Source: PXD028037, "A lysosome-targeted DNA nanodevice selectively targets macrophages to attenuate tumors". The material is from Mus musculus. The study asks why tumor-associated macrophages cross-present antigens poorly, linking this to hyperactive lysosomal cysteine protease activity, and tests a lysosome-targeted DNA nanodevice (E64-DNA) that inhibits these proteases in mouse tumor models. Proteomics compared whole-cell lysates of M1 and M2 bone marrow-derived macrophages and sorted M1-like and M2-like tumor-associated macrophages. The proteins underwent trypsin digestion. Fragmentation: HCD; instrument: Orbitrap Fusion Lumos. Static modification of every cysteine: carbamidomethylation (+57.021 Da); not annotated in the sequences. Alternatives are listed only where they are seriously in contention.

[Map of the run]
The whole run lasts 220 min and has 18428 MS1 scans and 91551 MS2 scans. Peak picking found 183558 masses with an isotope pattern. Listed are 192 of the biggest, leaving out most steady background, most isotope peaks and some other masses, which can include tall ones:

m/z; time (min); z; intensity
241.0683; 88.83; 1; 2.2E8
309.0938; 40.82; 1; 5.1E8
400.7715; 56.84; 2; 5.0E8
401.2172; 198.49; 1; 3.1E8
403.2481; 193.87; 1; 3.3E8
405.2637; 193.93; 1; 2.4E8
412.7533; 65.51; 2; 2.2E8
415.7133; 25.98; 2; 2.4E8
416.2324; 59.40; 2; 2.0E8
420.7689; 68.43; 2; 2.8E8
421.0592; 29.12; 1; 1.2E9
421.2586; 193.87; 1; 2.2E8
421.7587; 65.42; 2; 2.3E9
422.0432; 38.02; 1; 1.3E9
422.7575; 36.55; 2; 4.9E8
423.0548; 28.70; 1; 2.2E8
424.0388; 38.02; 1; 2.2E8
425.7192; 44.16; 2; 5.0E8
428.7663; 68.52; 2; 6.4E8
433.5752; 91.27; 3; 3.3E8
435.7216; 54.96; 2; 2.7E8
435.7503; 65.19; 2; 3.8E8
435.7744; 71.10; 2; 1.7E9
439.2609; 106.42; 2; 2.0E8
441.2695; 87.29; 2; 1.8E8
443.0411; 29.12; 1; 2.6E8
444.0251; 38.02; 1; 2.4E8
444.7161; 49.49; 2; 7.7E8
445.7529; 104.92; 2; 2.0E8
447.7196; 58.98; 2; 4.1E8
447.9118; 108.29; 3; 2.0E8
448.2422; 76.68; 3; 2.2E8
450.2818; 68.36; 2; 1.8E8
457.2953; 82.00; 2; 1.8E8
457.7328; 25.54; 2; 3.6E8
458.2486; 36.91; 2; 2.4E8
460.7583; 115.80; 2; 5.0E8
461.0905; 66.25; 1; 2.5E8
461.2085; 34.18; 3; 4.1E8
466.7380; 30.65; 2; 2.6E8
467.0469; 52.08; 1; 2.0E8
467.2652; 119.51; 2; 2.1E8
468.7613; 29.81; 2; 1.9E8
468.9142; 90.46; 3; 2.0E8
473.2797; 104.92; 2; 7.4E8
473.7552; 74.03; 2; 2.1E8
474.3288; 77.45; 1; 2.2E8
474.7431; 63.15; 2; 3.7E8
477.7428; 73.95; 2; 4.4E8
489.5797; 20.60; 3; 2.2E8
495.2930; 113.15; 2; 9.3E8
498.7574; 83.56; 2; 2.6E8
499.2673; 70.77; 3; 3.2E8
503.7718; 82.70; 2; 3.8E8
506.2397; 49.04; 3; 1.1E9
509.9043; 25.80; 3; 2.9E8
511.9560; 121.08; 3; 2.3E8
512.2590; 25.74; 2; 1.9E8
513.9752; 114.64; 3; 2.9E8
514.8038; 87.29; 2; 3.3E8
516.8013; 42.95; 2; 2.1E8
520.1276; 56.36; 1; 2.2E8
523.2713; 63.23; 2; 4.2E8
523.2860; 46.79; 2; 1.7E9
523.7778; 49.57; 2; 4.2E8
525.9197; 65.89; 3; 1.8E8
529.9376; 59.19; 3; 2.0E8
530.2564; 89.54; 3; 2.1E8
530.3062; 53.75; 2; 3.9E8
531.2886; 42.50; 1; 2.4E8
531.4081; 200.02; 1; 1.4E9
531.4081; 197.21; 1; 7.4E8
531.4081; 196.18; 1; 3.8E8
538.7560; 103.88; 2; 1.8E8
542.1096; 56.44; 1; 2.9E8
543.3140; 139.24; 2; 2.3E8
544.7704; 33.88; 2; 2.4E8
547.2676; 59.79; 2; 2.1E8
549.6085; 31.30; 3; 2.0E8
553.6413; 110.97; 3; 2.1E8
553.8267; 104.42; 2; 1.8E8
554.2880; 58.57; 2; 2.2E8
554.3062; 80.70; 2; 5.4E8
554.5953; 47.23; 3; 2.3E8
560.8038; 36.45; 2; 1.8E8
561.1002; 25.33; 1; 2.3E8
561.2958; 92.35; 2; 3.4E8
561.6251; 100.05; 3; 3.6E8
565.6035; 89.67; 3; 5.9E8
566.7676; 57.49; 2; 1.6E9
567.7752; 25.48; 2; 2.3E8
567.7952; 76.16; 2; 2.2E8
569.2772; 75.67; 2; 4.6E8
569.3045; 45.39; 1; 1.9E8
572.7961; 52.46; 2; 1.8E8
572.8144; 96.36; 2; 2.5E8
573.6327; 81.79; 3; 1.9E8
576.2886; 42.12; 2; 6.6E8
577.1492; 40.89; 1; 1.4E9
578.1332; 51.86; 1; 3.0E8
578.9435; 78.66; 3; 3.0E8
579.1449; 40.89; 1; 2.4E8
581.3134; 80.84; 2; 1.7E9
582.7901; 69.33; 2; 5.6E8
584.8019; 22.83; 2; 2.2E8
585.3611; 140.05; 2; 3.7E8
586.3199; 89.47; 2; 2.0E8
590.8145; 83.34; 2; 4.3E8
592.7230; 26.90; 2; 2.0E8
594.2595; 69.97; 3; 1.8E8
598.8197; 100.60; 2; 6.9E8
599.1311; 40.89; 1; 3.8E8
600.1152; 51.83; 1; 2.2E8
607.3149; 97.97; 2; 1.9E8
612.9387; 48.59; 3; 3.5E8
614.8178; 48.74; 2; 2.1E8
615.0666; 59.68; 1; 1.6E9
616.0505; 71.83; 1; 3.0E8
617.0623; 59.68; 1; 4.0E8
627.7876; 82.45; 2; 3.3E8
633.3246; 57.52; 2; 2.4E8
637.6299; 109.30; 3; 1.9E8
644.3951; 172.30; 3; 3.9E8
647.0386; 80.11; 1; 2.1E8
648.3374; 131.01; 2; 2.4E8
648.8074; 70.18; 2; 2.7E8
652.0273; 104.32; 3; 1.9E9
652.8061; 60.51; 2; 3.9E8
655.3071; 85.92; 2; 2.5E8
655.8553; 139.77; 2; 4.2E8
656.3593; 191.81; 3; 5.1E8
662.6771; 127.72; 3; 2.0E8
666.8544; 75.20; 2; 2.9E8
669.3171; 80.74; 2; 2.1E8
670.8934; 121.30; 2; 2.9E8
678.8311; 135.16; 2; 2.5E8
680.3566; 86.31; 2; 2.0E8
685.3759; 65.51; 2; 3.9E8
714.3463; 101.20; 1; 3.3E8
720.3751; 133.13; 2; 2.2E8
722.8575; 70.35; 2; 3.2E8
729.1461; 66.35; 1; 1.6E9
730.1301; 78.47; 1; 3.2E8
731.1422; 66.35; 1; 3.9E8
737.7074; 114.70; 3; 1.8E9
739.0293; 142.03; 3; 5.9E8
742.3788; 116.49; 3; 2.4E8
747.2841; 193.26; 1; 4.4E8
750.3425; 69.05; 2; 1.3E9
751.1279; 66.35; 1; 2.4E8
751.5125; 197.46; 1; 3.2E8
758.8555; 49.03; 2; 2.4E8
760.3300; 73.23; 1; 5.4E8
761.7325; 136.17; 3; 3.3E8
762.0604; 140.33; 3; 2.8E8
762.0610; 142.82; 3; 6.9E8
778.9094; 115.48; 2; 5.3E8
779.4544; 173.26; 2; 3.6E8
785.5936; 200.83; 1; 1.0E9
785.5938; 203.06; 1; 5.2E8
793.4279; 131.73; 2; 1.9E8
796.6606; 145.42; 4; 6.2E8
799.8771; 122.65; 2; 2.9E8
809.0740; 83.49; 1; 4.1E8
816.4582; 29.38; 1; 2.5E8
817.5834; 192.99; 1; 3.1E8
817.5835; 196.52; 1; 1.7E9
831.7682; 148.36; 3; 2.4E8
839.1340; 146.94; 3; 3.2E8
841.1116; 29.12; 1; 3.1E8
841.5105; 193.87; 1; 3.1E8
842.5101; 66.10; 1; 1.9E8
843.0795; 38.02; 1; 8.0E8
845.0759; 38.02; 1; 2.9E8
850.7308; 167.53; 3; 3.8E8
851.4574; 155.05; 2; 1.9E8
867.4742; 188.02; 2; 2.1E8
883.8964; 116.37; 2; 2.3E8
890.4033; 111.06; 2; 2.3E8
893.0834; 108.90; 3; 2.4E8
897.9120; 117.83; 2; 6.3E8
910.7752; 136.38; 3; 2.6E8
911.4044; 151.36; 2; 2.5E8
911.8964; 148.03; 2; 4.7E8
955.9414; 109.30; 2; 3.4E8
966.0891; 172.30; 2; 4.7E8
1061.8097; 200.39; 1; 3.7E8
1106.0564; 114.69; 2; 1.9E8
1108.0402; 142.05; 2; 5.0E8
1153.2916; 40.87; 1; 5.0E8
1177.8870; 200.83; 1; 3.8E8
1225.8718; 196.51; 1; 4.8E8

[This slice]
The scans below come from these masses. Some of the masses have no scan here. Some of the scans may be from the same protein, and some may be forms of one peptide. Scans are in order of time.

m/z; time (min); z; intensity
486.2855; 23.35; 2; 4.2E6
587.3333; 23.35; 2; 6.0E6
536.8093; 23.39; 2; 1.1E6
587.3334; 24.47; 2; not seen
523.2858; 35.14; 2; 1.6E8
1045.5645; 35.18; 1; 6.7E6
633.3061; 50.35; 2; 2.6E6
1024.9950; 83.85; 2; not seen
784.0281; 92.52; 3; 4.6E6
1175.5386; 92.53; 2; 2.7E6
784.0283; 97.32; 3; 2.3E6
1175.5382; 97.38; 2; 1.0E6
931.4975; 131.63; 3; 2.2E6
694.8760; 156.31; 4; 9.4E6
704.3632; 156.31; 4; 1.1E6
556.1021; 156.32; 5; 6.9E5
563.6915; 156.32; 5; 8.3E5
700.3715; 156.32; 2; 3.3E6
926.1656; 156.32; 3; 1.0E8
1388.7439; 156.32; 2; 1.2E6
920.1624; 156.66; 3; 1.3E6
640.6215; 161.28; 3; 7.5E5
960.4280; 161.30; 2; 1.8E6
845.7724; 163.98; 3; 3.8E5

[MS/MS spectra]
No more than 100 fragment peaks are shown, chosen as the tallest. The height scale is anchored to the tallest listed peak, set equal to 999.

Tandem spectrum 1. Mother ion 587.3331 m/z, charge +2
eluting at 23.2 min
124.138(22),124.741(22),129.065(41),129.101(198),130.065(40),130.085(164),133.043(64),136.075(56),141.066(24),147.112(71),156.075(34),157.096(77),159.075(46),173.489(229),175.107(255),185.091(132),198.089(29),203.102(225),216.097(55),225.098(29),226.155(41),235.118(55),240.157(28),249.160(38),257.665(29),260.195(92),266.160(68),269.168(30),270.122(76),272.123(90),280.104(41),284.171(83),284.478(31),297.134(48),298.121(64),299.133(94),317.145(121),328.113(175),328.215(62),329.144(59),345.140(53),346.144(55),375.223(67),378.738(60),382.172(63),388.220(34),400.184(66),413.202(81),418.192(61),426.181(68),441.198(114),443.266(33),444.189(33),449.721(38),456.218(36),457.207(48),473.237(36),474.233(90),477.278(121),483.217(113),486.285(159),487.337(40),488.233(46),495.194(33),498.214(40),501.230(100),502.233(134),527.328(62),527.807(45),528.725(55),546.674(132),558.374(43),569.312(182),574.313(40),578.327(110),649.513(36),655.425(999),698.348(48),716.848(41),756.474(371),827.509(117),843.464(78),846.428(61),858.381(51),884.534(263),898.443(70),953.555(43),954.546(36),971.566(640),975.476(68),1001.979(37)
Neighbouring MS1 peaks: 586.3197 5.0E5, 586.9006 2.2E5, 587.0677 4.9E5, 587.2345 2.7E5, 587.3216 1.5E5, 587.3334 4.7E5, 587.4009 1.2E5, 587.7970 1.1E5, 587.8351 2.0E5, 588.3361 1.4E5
Peak annotations:
147.112  y(1)
487.337  y(4)
558.374  y(5)
655.425  y(6)
328.215  y(6)++
756.474  y(7)
378.738  y(7)++
827.509  y(8)
884.534  y(9)
971.566  y(10)
486.285  y(10)++
203.102  b(2)
418.192  b(5)
129.101  y(1)-H2O
130.085  y(1)-NH3
953.555  y(10)-H2O
954.546  y(10)-NH3
477.278  y(10)-H2O++
527.807  y(11)-H2O++
185.091  b(2)-H2O
272.123  b(3)-H2O
329.144  b(4)-H2O
400.184  b(5)-H2O
501.230  b(6)-H2O
175.107  a(2)
578.327  precursor-H2O++
129.065  int GA
198.089  int SGA-H2O
216.097  int SGA
317.145  int TSGA
Top hit: TTSGATPAAIRK (very high)
Protein: Macrophage-capping protein (Capg, Q99LB4)

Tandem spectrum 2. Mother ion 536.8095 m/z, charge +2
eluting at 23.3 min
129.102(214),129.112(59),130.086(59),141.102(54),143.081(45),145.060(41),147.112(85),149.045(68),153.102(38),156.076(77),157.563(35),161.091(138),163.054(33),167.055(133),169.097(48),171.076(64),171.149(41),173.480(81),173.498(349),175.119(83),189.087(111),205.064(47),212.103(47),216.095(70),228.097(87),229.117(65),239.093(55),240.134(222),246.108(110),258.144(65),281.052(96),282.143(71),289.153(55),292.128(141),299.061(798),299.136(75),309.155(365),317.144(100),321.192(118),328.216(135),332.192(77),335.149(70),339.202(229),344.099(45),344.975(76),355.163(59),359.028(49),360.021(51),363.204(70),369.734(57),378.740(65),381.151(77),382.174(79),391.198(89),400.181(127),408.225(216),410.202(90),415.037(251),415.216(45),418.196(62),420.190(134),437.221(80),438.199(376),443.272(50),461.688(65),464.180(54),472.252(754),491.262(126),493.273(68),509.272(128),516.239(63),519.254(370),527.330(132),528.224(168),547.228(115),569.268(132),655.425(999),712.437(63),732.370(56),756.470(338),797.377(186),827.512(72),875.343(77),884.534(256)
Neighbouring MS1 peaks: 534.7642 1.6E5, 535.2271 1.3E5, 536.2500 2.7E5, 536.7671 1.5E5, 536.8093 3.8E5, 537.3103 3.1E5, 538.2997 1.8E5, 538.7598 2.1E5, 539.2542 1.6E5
Compared with scan 1, the neutral mass is about 101.05 Da lighter. The peaks in common include that scan's y(1), y(6), y(6)++, y(7), y(7)++, y(8) and y(9). Shifted by that mass: scan 1's b(5) to 317.144 (b(4) here).
Peak annotations:
147.112  y(1)
655.425  y(6)
328.216  y(6)++
756.470  y(7)
378.740  y(7)++
827.512  y(8)
884.534  y(9)
189.087  b(2)
246.108  b(3)
317.144  b(4)
418.196  b(5)
129.102  y(1)-H2O
130.086  y(1)-NH3
369.734  y(7)-H2O++
171.076  b(2)-H2O
228.097  b(3)-H2O
299.136  b(4)-H2O
400.181  b(5)-H2O
161.091  a(2)
289.153  a(4)
240.134  int PAA
Top hit: TSGATPAAIRK (very high)
Protein: Macrophage-capping protein (Capg, Q99LB4)

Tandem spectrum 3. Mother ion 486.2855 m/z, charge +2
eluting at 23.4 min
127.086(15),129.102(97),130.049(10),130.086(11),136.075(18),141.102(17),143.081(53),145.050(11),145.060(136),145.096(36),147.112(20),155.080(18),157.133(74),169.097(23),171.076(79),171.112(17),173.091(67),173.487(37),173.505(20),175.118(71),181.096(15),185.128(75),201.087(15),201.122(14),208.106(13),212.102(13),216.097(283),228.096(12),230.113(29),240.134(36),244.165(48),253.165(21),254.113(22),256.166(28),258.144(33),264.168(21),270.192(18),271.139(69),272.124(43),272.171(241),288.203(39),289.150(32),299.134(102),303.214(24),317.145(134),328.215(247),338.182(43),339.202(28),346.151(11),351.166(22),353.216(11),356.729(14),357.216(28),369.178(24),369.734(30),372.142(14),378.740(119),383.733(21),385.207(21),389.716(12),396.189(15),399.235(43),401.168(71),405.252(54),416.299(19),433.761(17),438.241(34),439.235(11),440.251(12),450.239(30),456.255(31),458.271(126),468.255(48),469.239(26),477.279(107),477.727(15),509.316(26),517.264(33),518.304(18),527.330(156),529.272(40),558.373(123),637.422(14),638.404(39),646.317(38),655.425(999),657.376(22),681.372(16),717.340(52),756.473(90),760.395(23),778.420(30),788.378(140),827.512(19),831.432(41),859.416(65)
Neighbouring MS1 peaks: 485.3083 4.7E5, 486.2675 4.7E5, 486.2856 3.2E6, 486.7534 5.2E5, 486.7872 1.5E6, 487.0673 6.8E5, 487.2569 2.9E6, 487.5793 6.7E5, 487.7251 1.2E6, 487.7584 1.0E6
Compared with scan 2, the neutral mass is about 101.05 Da lighter. Recurring here: that scan's y(1), y(6), y(6)++, y(7), y(7)++ and y(8). Shifted by that mass: scan 2's b(3) to 145.060 (b(2) here), b(4) to 216.097 (b(3) here), b(5) to 317.145 (b(4) here).
Peak annotations:
147.112  y(1)
303.214  y(2)
416.299  y(3)
558.373  y(5)
655.425  y(6)
328.215  y(6)++
756.473  y(7)
378.740  y(7)++
827.512  y(8)
145.060  b(2)
216.097  b(3)
317.145  b(4)
129.102  y(1)-H2O
130.086  y(1)-NH3
638.404  y(6)-NH3
369.734  y(7)-H2O++
405.252  y(8)-H2O++
433.761  y(9)-H2O++
299.134  b(4)-H2O
396.189  b(5)-H2O
289.150  a(4)
477.279  precursor-H2O++
141.102  int PA-CO
143.081  int AA
145.096  int AT-CO
155.080  int AT-H2O
157.133  int AI-CO
169.097  int PA
173.091  int AT
185.128  int AI
212.102  int GAT-H2O
230.113  int GAT
240.134  int PAA
256.166  int AAI
270.192  int IR
353.216  int PAAI
509.316  int PAAIR
Top hit: SGATPAAIRK (very high)
Protein: Macrophage-capping protein (Capg, Q99LB4)

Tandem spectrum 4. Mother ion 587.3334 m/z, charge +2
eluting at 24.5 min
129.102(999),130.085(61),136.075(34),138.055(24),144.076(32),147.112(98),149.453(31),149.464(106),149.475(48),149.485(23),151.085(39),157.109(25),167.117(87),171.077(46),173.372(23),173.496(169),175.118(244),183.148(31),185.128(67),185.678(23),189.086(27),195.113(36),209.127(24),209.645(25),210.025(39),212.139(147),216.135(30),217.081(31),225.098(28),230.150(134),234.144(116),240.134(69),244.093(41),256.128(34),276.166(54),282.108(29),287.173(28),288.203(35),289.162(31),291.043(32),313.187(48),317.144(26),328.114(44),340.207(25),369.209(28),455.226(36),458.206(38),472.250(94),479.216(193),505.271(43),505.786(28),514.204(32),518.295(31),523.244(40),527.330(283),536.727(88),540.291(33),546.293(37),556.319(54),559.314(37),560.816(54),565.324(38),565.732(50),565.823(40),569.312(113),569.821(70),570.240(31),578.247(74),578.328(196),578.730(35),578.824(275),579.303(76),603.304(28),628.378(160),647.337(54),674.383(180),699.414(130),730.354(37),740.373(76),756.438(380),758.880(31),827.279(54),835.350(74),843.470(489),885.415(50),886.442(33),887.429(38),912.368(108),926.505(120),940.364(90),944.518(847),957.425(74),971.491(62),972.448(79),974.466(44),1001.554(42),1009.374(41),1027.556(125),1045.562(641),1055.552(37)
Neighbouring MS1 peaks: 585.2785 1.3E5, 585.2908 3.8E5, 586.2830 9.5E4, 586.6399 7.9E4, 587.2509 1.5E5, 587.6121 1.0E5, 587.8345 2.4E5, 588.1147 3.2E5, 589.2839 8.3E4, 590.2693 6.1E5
Peak annotations:
175.118  y(1)
288.203  y(2)
527.330  y(5)
628.378  y(6)
699.414  y(7)
756.438  y(8)
843.470  y(9)
944.518  y(10)
1045.562  y(11)
230.150  b(2)
546.293  b(6)
647.337  b(7)
157.109  y(1)-H2O
926.505  y(10)-H2O
1027.556  y(11)-H2O
212.139  b(2)-H2O
313.187  b(3)-H2O
518.295  a(6)
578.328  precursor-H2O++
578.824  precursor-NH3++
171.077  int TS-H2O
185.128  int AI
189.086  int TS
240.134  int PAA
317.144  int TSGA
Top hit: KTTSGATPAAIR (very high)
Protein: Macrophage-capping protein (Capg, Q99LB4)

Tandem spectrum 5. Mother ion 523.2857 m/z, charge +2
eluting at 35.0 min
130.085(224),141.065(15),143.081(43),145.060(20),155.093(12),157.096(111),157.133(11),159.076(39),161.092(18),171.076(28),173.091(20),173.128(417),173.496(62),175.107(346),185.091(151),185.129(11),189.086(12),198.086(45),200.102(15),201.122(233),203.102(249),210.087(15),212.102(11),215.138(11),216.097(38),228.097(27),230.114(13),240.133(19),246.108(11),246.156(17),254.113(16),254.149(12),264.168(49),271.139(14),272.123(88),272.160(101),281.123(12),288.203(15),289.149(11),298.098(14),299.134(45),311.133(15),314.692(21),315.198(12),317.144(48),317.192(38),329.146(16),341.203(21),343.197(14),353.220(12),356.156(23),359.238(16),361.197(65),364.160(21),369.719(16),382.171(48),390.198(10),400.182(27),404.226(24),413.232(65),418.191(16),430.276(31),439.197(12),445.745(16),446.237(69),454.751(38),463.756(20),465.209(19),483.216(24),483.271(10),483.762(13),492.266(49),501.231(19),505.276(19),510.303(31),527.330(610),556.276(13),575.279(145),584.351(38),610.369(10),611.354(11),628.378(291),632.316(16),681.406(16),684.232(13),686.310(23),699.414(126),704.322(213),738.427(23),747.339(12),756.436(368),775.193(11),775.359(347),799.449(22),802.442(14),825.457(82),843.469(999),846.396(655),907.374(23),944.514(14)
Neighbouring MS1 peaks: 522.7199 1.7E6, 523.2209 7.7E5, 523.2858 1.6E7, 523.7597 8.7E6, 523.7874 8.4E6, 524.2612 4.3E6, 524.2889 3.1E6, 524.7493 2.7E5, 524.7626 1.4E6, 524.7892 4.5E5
Relative to scan 1, this peptide measures about 128.09 Da lighter. The peaks in common include scan 1's b(2) and b(5). Moved by the same mass, divided by the ion's charge: scan 1's y(4) to 359.238 (y(3) here), y(5) to 430.276 (y(4) here), y(6) to 527.330 (y(5) here), y(6)++ to 264.168 (y(5)++ here), y(7) to 628.378 (y(6) here).
Peak annotations:
288.203  y(2)
359.238  y(3)
430.276  y(4)
527.330  y(5)
264.168  y(5)++
628.378  y(6)
314.692  y(6)++
699.414  y(7)
756.436  y(8)
843.469  y(9)
944.514  y(10)
203.102  b(2)
418.191  b(5)
510.303  y(5)-NH3
610.369  y(6)-H2O
611.354  y(6)-NH3
681.406  y(7)-H2O
341.203  y(7)-H2O++
738.427  y(8)-H2O
369.719  y(8)-H2O++
825.457  y(9)-H2O
413.232  y(9)-H2O++
463.756  y(10)-H2O++
185.091  b(2)-H2O
272.123  b(3)-H2O
329.146  b(4)-H2O
400.182  b(5)-H2O
501.231  b(6)-H2O
175.107  a(2)
390.198  a(5)
143.081  int AA
145.060  int SG
157.133  int AI-CO
161.092  int TS-CO
171.076  int TS-H2O
173.091  int AT
185.129  int AI
189.086  int TS
198.086  int SGA-H2O
212.102  int GAT-H2O
216.097  int SGA
228.097  int TSG-H2O
230.114  int GAT
240.133  int PAA
246.108  int TSG
317.144  int TSGA
353.220  int PAAI
Top hit: TTSGATPAAIR (very high)
Protein: Macrophage-capping protein (Capg, Q99LB4)

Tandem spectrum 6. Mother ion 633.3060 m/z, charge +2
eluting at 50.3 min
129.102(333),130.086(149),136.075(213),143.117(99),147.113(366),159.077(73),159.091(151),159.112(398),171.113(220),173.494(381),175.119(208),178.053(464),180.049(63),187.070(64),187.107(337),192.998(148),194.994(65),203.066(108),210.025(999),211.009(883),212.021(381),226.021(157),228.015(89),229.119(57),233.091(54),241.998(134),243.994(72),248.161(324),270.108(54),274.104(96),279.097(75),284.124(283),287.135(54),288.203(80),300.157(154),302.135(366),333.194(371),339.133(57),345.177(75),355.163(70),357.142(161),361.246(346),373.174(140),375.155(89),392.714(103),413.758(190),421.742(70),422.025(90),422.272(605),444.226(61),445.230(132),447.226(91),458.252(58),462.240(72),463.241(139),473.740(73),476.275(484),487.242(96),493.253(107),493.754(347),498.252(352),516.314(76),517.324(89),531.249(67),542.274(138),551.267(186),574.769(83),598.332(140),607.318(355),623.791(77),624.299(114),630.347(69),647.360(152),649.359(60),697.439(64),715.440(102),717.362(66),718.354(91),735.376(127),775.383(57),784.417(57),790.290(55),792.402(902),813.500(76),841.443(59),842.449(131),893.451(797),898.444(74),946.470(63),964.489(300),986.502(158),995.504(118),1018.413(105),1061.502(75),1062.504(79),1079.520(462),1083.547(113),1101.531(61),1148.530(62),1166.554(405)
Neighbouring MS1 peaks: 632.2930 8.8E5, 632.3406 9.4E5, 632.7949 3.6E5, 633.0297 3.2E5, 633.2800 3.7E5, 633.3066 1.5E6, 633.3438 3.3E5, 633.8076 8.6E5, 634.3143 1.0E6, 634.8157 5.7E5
Peak annotations:
147.113  y(1)
248.161  y(2)
361.246  y(3)
476.275  y(4)
607.318  y(5)
735.376  y(6)
792.402  y(7)
893.451  y(8)
447.226  y(8)++
964.489  y(9)
1079.520  y(10)
1166.554  y(11)
187.107  b(2)
302.135  b(3)
373.174  b(4)
531.249  b(6)
129.102  y(1)-H2O
130.086  y(1)-NH3
458.252  y(4)-H2O
717.362  y(6)-H2O
718.354  y(6)-NH3
775.383  y(7)-NH3
946.470  y(9)-H2O
473.740  y(9)-H2O++
1061.502  y(10)-H2O
1062.504  y(10)-NH3
1148.530  y(11)-H2O
574.769  y(11)-H2O++
284.124  b(3)-H2O
355.163  b(4)-H2O
159.112  a(2)
345.177  a(4)
624.299  precursor-H2O++
274.104  int SDA
287.135  int TGQ
375.155  int SDAT
Top hit: VSDATGQMN[+0.9840]LTK (very high)
Protein: Macrophage-capping protein (Capg, Q99LB4)

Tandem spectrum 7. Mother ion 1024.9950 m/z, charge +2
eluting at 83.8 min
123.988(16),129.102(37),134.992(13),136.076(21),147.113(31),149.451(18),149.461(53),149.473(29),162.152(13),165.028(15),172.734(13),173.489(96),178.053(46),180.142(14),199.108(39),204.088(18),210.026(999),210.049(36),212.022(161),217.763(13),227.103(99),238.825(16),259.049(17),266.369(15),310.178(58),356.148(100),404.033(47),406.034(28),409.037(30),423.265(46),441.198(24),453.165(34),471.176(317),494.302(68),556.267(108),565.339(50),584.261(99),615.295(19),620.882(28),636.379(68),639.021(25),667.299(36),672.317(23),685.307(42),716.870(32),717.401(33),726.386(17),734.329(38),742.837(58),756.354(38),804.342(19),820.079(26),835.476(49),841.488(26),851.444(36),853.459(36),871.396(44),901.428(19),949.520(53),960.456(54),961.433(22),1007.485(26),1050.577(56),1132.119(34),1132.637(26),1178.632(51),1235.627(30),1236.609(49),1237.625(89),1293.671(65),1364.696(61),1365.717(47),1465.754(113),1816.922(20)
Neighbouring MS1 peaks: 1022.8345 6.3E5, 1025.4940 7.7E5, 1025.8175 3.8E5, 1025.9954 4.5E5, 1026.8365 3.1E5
Peak annotations:
147.113  y(1)
310.178  y(2)
423.265  y(3)
494.302  y(4)
565.339  y(5)
636.379  y(6)
835.476  y(8)
949.520  y(9)
1050.577  y(10)
1178.632  y(11)
1293.671  y(12)
1364.696  y(13)
1465.754  y(14)
227.103  b(2)
356.148  b(3)
471.176  b(4)
584.261  b(5)
685.307  b(6)
756.354  b(7)
129.102  y(1)-H2O
453.165  b(4)-H2O
667.299  b(6)-H2O
199.108  a(2)
556.267  a(5)
136.076  Y immonium
Top hit: PEEDITADQTNAQAAALYK (very high)
Protein: Macrophage-capping protein (Capg, Q99LB4)

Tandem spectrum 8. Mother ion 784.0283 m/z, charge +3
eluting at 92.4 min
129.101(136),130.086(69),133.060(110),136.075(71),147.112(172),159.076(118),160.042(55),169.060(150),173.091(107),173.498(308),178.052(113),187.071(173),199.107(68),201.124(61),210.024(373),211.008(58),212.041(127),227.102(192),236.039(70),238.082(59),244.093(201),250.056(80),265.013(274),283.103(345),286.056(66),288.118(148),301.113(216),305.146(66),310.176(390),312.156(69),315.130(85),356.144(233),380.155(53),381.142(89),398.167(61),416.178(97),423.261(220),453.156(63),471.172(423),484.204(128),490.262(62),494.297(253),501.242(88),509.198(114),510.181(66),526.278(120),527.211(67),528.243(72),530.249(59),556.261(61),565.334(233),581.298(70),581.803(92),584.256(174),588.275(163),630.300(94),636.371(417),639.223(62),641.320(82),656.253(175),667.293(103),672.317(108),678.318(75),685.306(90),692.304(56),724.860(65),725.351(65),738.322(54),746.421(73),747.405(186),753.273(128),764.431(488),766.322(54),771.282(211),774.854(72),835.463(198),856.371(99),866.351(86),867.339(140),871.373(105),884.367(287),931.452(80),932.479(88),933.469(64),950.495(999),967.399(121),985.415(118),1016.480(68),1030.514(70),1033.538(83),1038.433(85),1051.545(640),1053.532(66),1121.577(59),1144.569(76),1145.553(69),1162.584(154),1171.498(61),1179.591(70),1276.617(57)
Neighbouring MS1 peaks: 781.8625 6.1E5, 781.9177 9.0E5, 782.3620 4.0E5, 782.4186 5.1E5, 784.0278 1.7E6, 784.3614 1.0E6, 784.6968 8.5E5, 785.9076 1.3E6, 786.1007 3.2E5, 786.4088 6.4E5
Relative to scan 7, the neutral mass is about 301.09 Da heavier. Shared peaks include scan 7's y(1), y(2), y(3), y(4), y(5), y(6) and y(8).
Peak annotations:
147.112  y(1)
310.176  y(2)
423.261  y(3)
494.297  y(4)
565.334  y(5)
636.371  y(6)
764.431  y(7)
835.463  y(8)
950.495  y(9)
1051.545  y(10)
526.278  y(10)++
1179.591  y(11)
187.071  b(2)
301.113  b(3)
398.167  b(4)
527.211  b(5)
656.253  b(6)
771.282  b(7)
884.367  b(8)
985.415  b(9)
1171.498  b(11)
129.101  y(1)-H2O
130.086  y(1)-NH3
747.405  y(7)-NH3
933.469  y(9)-NH3
1033.538  y(10)-H2O
1162.584  y(11)-NH3
581.298  y(11)-H2O++
1276.617  y(12)-H2O
724.860  y(14)-H2O++
725.351  y(14)-NH3++
1016.480  y(19)-H2O++
169.060  b(2)-H2O
283.103  b(3)-H2O
380.155  b(4)-H2O
381.142  b(4)-NH3
509.198  b(5)-H2O
510.181  b(5)-NH3
639.223  b(6)-NH3
753.273  b(7)-H2O
866.351  b(8)-H2O
867.339  b(8)-NH3
967.399  b(9)-H2O
1038.433  b(10)-H2O
159.076  a(2)
856.371  a(8)
173.091  int TA
199.107  int PE-CO
227.102  int PE
244.093  int DQ
288.118  int TAD
315.130  int ADQ
356.144  int PEE
416.178  int TADQ
471.172  int PEED
584.256  int PEEDI
685.306  int PEEDIT
136.075  Y immonium
581.803  y(11)-H2O++ 13C
Top hit: EGNPEEDITADQTN[+0.9840]AQAAALYK (very high)
Protein: Macrophage-capping protein (Capg, Q99LB4)

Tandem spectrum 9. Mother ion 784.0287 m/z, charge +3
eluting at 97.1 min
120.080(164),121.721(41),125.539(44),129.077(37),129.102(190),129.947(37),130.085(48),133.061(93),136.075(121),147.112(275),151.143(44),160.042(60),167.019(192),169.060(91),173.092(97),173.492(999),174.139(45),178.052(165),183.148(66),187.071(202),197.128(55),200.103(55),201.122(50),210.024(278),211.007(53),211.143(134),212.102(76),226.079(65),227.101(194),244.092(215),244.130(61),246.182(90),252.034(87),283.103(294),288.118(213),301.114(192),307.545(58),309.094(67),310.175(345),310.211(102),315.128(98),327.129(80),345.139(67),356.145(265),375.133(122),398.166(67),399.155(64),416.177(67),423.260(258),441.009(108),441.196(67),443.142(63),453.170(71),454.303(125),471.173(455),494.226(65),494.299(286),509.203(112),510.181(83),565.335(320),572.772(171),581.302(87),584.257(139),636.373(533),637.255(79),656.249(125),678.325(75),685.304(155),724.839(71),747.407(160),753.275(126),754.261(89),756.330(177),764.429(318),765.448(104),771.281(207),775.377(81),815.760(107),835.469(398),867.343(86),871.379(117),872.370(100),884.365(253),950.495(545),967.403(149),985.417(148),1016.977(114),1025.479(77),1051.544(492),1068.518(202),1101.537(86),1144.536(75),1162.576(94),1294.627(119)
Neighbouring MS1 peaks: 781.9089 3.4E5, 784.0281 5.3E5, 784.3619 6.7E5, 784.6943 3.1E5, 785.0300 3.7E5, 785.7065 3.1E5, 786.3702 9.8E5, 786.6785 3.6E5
The same precursor as scan 8, but 5 min later. Recurring here: that scan's y(3), y(4), y(5), y(6), y(7), y(8), y(9) and y(10).
Peak annotations:
147.112  y(1)
310.175  y(2)
423.260  y(3)
494.299  y(4)
565.335  y(5)
636.373  y(6)
764.429  y(7)
835.469  y(8)
950.495  y(9)
1051.544  y(10)
1294.627  y(12)
1025.479  y(19)++
187.071  b(2)
301.114  b(3)
398.166  b(4)
656.249  b(6)
771.281  b(7)
884.365  b(8)
985.417  b(9)
129.102  y(1)-H2O
130.085  y(1)-NH3
747.407  y(7)-NH3
1162.576  y(11)-NH3
581.302  y(11)-H2O++
1016.977  y(19)-NH3++
169.060  b(2)-H2O
283.103  b(3)-H2O
509.203  b(5)-H2O
510.181  b(5)-NH3
753.275  b(7)-H2O
754.261  b(7)-NH3
867.343  b(8)-NH3
967.403  b(9)-H2O
173.092  int TA
200.103  int AQ
212.102  int NP
227.101  int PE
244.092  int DQ
288.118  int TAD
315.128  int ADQ
327.129  int DQT-H2O
345.139  int DQT
356.145  int PEE
416.177  int TADQ
471.173  int PEED
584.257  int PEEDI
685.304  int PEEDIT
136.075  Y immonium
Top hit: EGNPEEDITADQTN[+0.9840]AQAAALYK (very high)
Protein: Macrophage-capping protein (Capg, Q99LB4)

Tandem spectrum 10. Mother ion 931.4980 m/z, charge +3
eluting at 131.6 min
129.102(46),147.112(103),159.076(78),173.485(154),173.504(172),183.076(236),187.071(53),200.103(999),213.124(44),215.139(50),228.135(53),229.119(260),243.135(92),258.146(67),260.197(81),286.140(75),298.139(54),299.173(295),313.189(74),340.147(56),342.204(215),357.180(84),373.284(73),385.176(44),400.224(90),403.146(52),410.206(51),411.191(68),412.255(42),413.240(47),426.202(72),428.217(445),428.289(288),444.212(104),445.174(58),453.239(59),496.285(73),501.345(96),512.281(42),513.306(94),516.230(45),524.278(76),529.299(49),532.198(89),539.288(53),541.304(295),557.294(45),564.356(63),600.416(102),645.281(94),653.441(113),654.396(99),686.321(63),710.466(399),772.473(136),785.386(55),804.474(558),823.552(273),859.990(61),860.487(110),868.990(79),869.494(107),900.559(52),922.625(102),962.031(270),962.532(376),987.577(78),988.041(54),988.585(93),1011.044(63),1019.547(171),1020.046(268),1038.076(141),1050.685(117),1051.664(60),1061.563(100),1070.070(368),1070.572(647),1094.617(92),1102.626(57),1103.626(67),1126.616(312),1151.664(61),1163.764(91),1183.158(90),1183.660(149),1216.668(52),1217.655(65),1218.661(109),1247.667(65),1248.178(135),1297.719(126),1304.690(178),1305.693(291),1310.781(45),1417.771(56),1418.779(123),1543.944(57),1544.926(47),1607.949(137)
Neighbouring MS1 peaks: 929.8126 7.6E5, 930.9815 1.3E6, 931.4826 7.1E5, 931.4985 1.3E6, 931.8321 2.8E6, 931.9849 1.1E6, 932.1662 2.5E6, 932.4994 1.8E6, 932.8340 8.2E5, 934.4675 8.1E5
Peak annotations:
147.112  y(1)
260.197  y(2)
428.289  y(4)
653.441  y(6)
710.466  y(7)
823.552  y(8)
922.625  y(9)
1050.685  y(10)
1163.764  y(11)
1310.781  y(12)
1607.949  y(15)
804.474  y(15)++
868.990  y(16)++
962.031  y(18)++
1019.547  y(19)++
1070.070  y(20)++
1126.616  y(21)++
1183.158  y(22)++
1247.667  y(23)++
200.103  b(2)
299.173  b(3)
428.217  b(4)
541.304  b(5)
654.396  b(6)
129.102  y(1)-H2O
1543.944  y(15)-CH4SO
772.473  y(15)-CH4SO++
859.990  y(16)-H2O++
860.487  y(16)-NH3++
1011.044  y(19)-NH3++
1061.563  y(20)-NH3++
183.076  b(2)-NH3
410.206  b(4)-H2O
411.191  b(4)-NH3
524.278  b(5)-NH3
400.224  a(4)
513.306  a(5)
215.139  int IT
228.135  int QV
229.119  int VE
243.135  int EI
342.204  int VEI
357.180  int QVE
686.321  int PAEM[+15.9949]IQ
869.494  y(16)++ 13C
962.532  y(18)++ 13C
1020.046  y(19)++ 13C
1070.572  y(20)++ 13C
1183.660  y(22)++ 13C
1248.178  y(23)++ 13C
Top hit: AQVEIITDGEEPAEM[+15.9949]IQVLGPKPALK (very high)
Protein: Macrophage-capping protein (Capg, Q99LB4)
Probable second peptide in the scan: SAVGELSDDSSNVVQLIK [z=2] - b(2) 159.076, b(3) 258.146, y(3) 373.284, b(5) 444.212, y(4) 501.345, y(5) 600.416, y(8) 900.559, y(10) 1102.626, y(11) 1217.655, y(12) 1304.690, y(13) 1417.771

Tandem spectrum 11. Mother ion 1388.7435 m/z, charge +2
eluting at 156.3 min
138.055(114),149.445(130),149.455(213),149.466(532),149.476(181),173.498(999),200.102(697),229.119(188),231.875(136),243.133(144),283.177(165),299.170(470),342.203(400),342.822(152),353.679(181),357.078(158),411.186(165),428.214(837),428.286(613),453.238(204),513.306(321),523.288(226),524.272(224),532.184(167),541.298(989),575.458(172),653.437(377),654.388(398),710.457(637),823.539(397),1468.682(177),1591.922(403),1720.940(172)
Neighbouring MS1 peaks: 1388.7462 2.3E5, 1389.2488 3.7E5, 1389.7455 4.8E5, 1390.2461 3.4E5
Compared with scan 10, this peptide measures about 16.00 Da lighter. Recurring here: that scan's b(3), b(4), b(5), b(6), y(4), y(6), y(7) and y(8). Shifted by that mass: that scan's y(15) to 1591.922.
Peak annotations:
428.286  y(4)
653.437  y(6)
710.457  y(7)
823.539  y(8)
1591.922  y(15)
200.102  b(2)
299.170  b(3)
428.214  b(4)
541.298  b(5)
654.388  b(6)
411.186  b(4)-NH3
523.288  b(5)-H2O
524.272  b(5)-NH3
513.306  a(5)
229.119  int VE
243.133  int EI
283.177  int GPK
342.203  int VEI
Top hit: AQVEIITDGEEPAEMIQVLGPKPALK (high)
Protein: Macrophage-capping protein (Capg, Q99LB4)

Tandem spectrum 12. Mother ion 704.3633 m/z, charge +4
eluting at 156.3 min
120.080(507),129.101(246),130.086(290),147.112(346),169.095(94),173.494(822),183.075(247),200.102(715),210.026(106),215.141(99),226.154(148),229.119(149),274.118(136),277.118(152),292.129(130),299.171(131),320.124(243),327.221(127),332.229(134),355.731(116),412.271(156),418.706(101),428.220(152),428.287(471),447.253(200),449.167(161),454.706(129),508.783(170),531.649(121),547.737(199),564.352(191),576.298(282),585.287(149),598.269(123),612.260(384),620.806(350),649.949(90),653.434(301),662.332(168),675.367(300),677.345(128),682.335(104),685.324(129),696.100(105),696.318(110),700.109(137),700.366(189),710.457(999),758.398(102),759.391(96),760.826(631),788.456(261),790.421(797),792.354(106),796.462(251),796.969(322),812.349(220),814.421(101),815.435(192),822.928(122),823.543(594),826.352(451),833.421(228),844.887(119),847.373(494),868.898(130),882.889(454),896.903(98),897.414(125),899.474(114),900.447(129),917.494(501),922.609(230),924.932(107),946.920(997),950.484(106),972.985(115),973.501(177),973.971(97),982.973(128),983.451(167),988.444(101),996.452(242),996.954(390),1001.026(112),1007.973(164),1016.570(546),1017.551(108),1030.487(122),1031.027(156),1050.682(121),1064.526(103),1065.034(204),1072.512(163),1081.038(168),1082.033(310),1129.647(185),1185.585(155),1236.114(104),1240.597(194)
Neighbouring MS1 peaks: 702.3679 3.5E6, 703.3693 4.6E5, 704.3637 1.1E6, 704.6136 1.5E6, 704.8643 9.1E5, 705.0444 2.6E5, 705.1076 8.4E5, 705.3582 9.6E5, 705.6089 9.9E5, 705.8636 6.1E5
Against scan 11, this peptide measures about 37.95 Da heavier. Recurring here: that scan's b(2), b(3), b(4), y(4), y(6), y(7) and y(8).
Peak annotations:
147.112  y(1)
428.287  y(4)
653.434  y(6)
327.221  y(6)++
710.457  y(7)
355.731  y(7)++
823.543  y(8)
412.271  y(8)++
922.609  y(9)
1050.682  y(10)
796.462  y(15)++
972.985  y(18)++
1030.487  y(19)++
1081.038  y(20)++
200.102  b(2)
299.171  b(3)
428.220  b(4)
129.101  y(1)-H2O
130.086  y(1)-NH3
1072.512  y(20)-NH3++
183.075  b(2)-NH3
1185.585  b(22)-NH3++
700.109  precursor-NH3++++
700.366  precursor-NH3++++ 13C
796.969  y(15)++ 13C
Top hit: AQVEIITDGEEPAEMIQVLGPKPALK with a calcium ion in place of two protons (+37.947 Da) (unlocalised) (high)
Protein: Macrophage-capping protein (Capg, Q99LB4)

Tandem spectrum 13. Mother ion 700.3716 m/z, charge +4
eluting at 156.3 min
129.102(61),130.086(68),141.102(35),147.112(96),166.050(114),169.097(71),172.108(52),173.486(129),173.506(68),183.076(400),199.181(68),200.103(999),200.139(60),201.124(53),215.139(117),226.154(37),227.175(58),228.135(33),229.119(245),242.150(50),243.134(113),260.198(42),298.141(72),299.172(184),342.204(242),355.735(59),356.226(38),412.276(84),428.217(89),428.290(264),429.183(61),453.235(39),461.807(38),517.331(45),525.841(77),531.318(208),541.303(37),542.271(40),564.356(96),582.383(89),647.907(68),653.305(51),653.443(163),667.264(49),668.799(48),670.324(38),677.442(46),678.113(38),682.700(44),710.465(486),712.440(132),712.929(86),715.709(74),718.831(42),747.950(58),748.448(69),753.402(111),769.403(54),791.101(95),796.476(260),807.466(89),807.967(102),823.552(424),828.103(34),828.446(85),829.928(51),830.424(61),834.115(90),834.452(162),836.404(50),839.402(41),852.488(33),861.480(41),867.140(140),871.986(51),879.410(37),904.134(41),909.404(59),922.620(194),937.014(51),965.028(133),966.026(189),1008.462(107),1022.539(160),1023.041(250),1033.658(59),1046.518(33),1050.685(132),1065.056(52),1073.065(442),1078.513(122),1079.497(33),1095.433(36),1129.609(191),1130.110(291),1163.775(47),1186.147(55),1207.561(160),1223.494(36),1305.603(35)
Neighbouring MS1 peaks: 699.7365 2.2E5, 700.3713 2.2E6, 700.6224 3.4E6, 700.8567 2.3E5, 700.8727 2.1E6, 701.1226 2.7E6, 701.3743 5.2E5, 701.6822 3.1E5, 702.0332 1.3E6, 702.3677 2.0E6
Compared with scan 11, this peptide measures about 21.98 Da heavier. The peaks in common include scan 11's b(2), b(3), b(4), b(5), y(4), y(6), y(7) and y(8).
Peak annotations:
147.112  y(1)
260.198  y(2)
428.290  y(4)
653.443  y(6)
710.465  y(7)
355.735  y(7)++
823.552  y(8)
412.276  y(8)++
922.620  y(9)
461.807  y(9)++
1050.685  y(10)
525.841  y(10)++
1163.775  y(11)
582.383  y(11)++
647.907  y(12)++
712.440  y(13)++
747.950  y(14)++
796.476  y(15)++
531.318  y(15)+++
871.986  y(16)++
965.028  y(18)++
1022.539  y(19)++
1073.065  y(20)++
715.709  y(20)+++
1129.609  y(21)++
753.402  y(21)+++
1186.147  y(22)++
791.101  y(22)+++
834.115  y(23)+++
867.140  y(24)+++
200.103  b(2)
299.172  b(3)
428.217  b(4)
541.303  b(5)
1207.561  b(11)
129.102  y(1)-H2O
130.086  y(1)-NH3
1033.658  y(10)-NH3
517.331  y(10)-NH3++
183.076  b(2)-NH3
172.108  a(2)
201.124  int VE-CO
228.135  int QV
229.119  int VE
242.150  int IQ
298.141  int PAE
342.204  int VEI
429.183  int PAEM
542.271  int PAEMI
748.448  y(14)++ 13C
834.452  y(23)+++ 13C
1023.041  y(19)++ 13C
1130.110  y(21)++ 13C
Top hit: AQVEIITDGEEPAEMIQVLGPKPALK plus a sodium ion in place of a proton (+21.982 Da), site not determined (high)
Protein: Macrophage-capping protein (Capg, Q99LB4)

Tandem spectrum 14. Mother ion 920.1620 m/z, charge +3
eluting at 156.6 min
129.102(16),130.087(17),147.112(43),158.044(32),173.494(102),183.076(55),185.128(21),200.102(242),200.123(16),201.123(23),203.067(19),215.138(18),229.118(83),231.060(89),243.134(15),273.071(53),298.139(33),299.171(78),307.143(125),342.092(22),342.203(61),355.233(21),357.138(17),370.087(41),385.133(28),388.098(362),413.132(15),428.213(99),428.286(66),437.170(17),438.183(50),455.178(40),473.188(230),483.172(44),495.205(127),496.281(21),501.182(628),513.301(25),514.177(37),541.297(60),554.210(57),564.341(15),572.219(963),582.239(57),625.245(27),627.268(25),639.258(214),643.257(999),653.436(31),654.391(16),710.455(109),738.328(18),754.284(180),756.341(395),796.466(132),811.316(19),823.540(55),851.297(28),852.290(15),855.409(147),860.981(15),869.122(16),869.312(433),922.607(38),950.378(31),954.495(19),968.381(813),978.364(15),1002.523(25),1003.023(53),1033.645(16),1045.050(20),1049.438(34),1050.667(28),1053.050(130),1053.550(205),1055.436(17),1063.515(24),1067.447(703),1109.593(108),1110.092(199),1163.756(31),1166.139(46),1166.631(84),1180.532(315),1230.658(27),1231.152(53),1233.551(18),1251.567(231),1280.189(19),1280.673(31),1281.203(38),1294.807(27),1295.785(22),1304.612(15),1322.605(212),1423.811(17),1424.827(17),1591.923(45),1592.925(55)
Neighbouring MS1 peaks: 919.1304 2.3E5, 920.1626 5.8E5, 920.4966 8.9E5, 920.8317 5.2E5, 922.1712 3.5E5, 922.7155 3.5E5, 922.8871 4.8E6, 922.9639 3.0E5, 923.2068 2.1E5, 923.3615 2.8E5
Peak annotations:
147.112  y(1)
428.286  y(4)
653.436  y(6)
710.455  y(7)
823.540  y(8)
922.607  y(9)
1050.667  y(10)
1163.756  y(11)
1591.923  y(15)
796.466  y(15)++
860.981  y(16)++
1002.523  y(19)++
1053.050  y(20)++
1109.593  y(21)++
1166.139  y(22)++
1230.658  y(23)++
1280.189  y(24)++
200.102  b(2)
299.171  b(3)
428.213  b(4)
541.297  b(5)
129.102  y(1)-H2O
130.087  y(1)-NH3
1033.645  y(10)-NH3
183.076  b(2)-NH3
513.301  a(5)
1003.023  y(19)++ 13C
1053.550  y(20)++ 13C
1110.092  y(21)++ 13C
1166.631  y(22)++ 13C
1231.152  y(23)++ 13C
1592.925  y(15) 13C
Top hit: AQVEIITD[-18.0106]GEEPAEMIQVLGPKPALK (very low) / AQVEIITDGE[-18.0106]EPAEMIQVLGPKPALK (very low)
The site of the modification is ambiguous.
Protein: Macrophage-capping protein (Capg, Q99LB4), if the peptide is right

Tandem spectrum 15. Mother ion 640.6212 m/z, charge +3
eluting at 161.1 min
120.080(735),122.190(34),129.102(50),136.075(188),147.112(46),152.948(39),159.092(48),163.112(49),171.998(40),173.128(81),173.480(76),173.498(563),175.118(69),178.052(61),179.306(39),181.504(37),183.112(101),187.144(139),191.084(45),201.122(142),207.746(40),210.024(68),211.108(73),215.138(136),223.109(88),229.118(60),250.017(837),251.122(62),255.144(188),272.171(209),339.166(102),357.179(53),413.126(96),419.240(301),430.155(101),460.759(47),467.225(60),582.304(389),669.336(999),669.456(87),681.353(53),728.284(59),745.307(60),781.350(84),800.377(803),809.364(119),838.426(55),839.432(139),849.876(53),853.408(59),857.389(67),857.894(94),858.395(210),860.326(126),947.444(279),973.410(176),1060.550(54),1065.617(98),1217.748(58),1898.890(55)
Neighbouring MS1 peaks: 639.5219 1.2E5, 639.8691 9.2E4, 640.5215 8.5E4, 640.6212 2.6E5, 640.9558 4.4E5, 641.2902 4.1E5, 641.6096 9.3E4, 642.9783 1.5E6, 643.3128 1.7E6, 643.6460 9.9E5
Peak annotations:
175.118  y(1)
272.171  y(2)
419.240  y(3)
582.304  y(4)
669.336  y(5)
800.377  y(6)
947.444  y(7)
229.118  b(2)
357.179  b(3)
745.307  b(7)
860.326  b(8)
973.410  b(9)
255.144  y(2)-NH3
211.108  b(2)-H2O
339.166  b(3)-H2O
201.122  a(2)
430.155  int QGN[+0.9840]E
120.080  F immonium
136.075  Y immonium
Top hit: EVQGN[+0.9840]ESDLFMSYFPR (high)
Protein: Macrophage-capping protein (Capg, Q99LB4)

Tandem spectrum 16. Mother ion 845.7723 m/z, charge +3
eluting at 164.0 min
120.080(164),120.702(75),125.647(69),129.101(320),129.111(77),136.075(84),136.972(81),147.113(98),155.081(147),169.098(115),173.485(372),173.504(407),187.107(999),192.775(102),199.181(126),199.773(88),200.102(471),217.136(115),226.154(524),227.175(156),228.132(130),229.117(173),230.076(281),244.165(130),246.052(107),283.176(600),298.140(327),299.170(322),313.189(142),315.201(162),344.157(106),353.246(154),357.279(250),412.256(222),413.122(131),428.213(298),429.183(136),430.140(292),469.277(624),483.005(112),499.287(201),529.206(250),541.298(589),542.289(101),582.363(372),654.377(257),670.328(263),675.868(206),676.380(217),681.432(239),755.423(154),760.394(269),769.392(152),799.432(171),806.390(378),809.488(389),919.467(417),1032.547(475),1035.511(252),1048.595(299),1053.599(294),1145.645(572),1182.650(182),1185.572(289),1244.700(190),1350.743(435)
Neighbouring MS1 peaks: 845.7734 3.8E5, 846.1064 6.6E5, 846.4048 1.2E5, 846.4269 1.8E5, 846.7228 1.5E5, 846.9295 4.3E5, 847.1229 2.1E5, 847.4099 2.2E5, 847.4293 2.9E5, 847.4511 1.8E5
Relative to scan 11, the neutral mass is about 241.18 Da lighter. The peaks in common include scan 11's b(2), b(3), b(4), b(5) and b(6). Shifted by that mass: that scan's y(4) to 187.107 (y(2) here), y(6) to 412.256 (y(4) here), y(7) to 469.277 (y(5) here), y(8) to 582.363 (y(6) here), y(15) to 1350.743 (y(13) here).
Peak annotations:
187.107  y(2)
315.201  y(3)
412.256  y(4)
469.277  y(5)
582.363  y(6)
681.432  y(7)
809.488  y(8)
1053.599  y(10)
1182.650  y(11)
1350.743  y(13)
675.868  y(13)++
200.102  b(2)
299.170  b(3)
428.213  b(4)
541.298  b(5)
654.377  b(6)
755.423  b(7)
1185.572  b(11)
169.098  y(2)-H2O
283.176  y(6)-NH3++
155.081  int GP
199.181  int II-CO
226.154  int PK
227.175  int II
228.132  int QV
229.117  int VE
298.140  int EPA
Top hit: AQVEIITDGEEPAEMIQVLGPKPA (very high)
Protein: Macrophage-capping protein (Capg, Q99LB4)

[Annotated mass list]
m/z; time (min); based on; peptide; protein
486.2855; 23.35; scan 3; SGATPAAIRK; Capg
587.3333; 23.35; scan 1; TTSGATPAAIRK; Capg
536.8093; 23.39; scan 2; TSGATPAAIRK; Capg
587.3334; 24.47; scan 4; KTTSGATPAAIR; Capg
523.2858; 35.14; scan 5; TTSGATPAAIR; Capg
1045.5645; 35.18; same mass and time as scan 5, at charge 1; TTSGATPAAIR; Capg
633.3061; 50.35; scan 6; VSDATGQMN[+0.9840]LTK; Capg
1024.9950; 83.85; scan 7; PEEDITADQTNAQAAALYK; Capg
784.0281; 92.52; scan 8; EGNPEEDITADQTN[+0.9840]AQAAALYK; Capg
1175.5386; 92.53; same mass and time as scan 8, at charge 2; EGNPEEDITADQTN[+0.9840]AQAAALYK; Capg
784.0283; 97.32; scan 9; EGNPEEDITADQTN[+0.9840]AQAAALYK; Capg
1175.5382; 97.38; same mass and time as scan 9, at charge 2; EGNPEEDITADQTN[+0.9840]AQAAALYK; Capg
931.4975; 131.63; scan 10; AQVEIITDGEEPAEM[+15.9949]IQVLGPKPALK; Capg
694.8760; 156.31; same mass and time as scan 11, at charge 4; AQVEIITDGEEPAEMIQVLGPKPALK; Capg
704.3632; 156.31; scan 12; AQVEIITDGEEPAEMIQVLGPKPALK, carrying a calcium ion in place of two protons (+37.947 Da) at an undetermined site; Capg
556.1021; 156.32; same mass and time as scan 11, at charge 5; AQVEIITDGEEPAEMIQVLGPKPALK; Capg
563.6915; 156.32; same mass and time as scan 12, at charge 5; AQVEIITDGEEPAEMIQVLGPKPALK, carrying a calcium ion in place of two protons (+37.947 Da) at an undetermined site; Capg
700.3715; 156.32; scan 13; AQVEIITDGEEPAEMIQVLGPKPALK, carrying a sodium ion in place of a proton (+21.982 Da) at an undetermined site; Capg
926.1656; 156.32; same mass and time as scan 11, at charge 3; AQVEIITDGEEPAEMIQVLGPKPALK; Capg
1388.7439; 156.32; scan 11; AQVEIITDGEEPAEMIQVLGPKPALK; Capg
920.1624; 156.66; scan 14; AQVEIITD[-18.0106]GEEPAEMIQVLGPKPALK (only a guess); Capg, if the peptide is right
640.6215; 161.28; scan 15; EVQGN[+0.9840]ESDLFMSYFPR; Capg
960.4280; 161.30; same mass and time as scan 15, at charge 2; EVQGN[+0.9840]ESDLFMSYFPR; Capg
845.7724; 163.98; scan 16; AQVEIITDGEEPAEMIQVLGPKPA; Capg

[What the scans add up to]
- Scans 1, 2, 3, 4, 5, 6, 7, 8, 9, 10, 11, 12, 13, 15 and 16: 11 peptides of Macrophage-capping protein (Capg, Q99LB4). These scans cover residues 97-112, 127-139 and 207-266 of its 349 residues. Scan 14 may belong here too.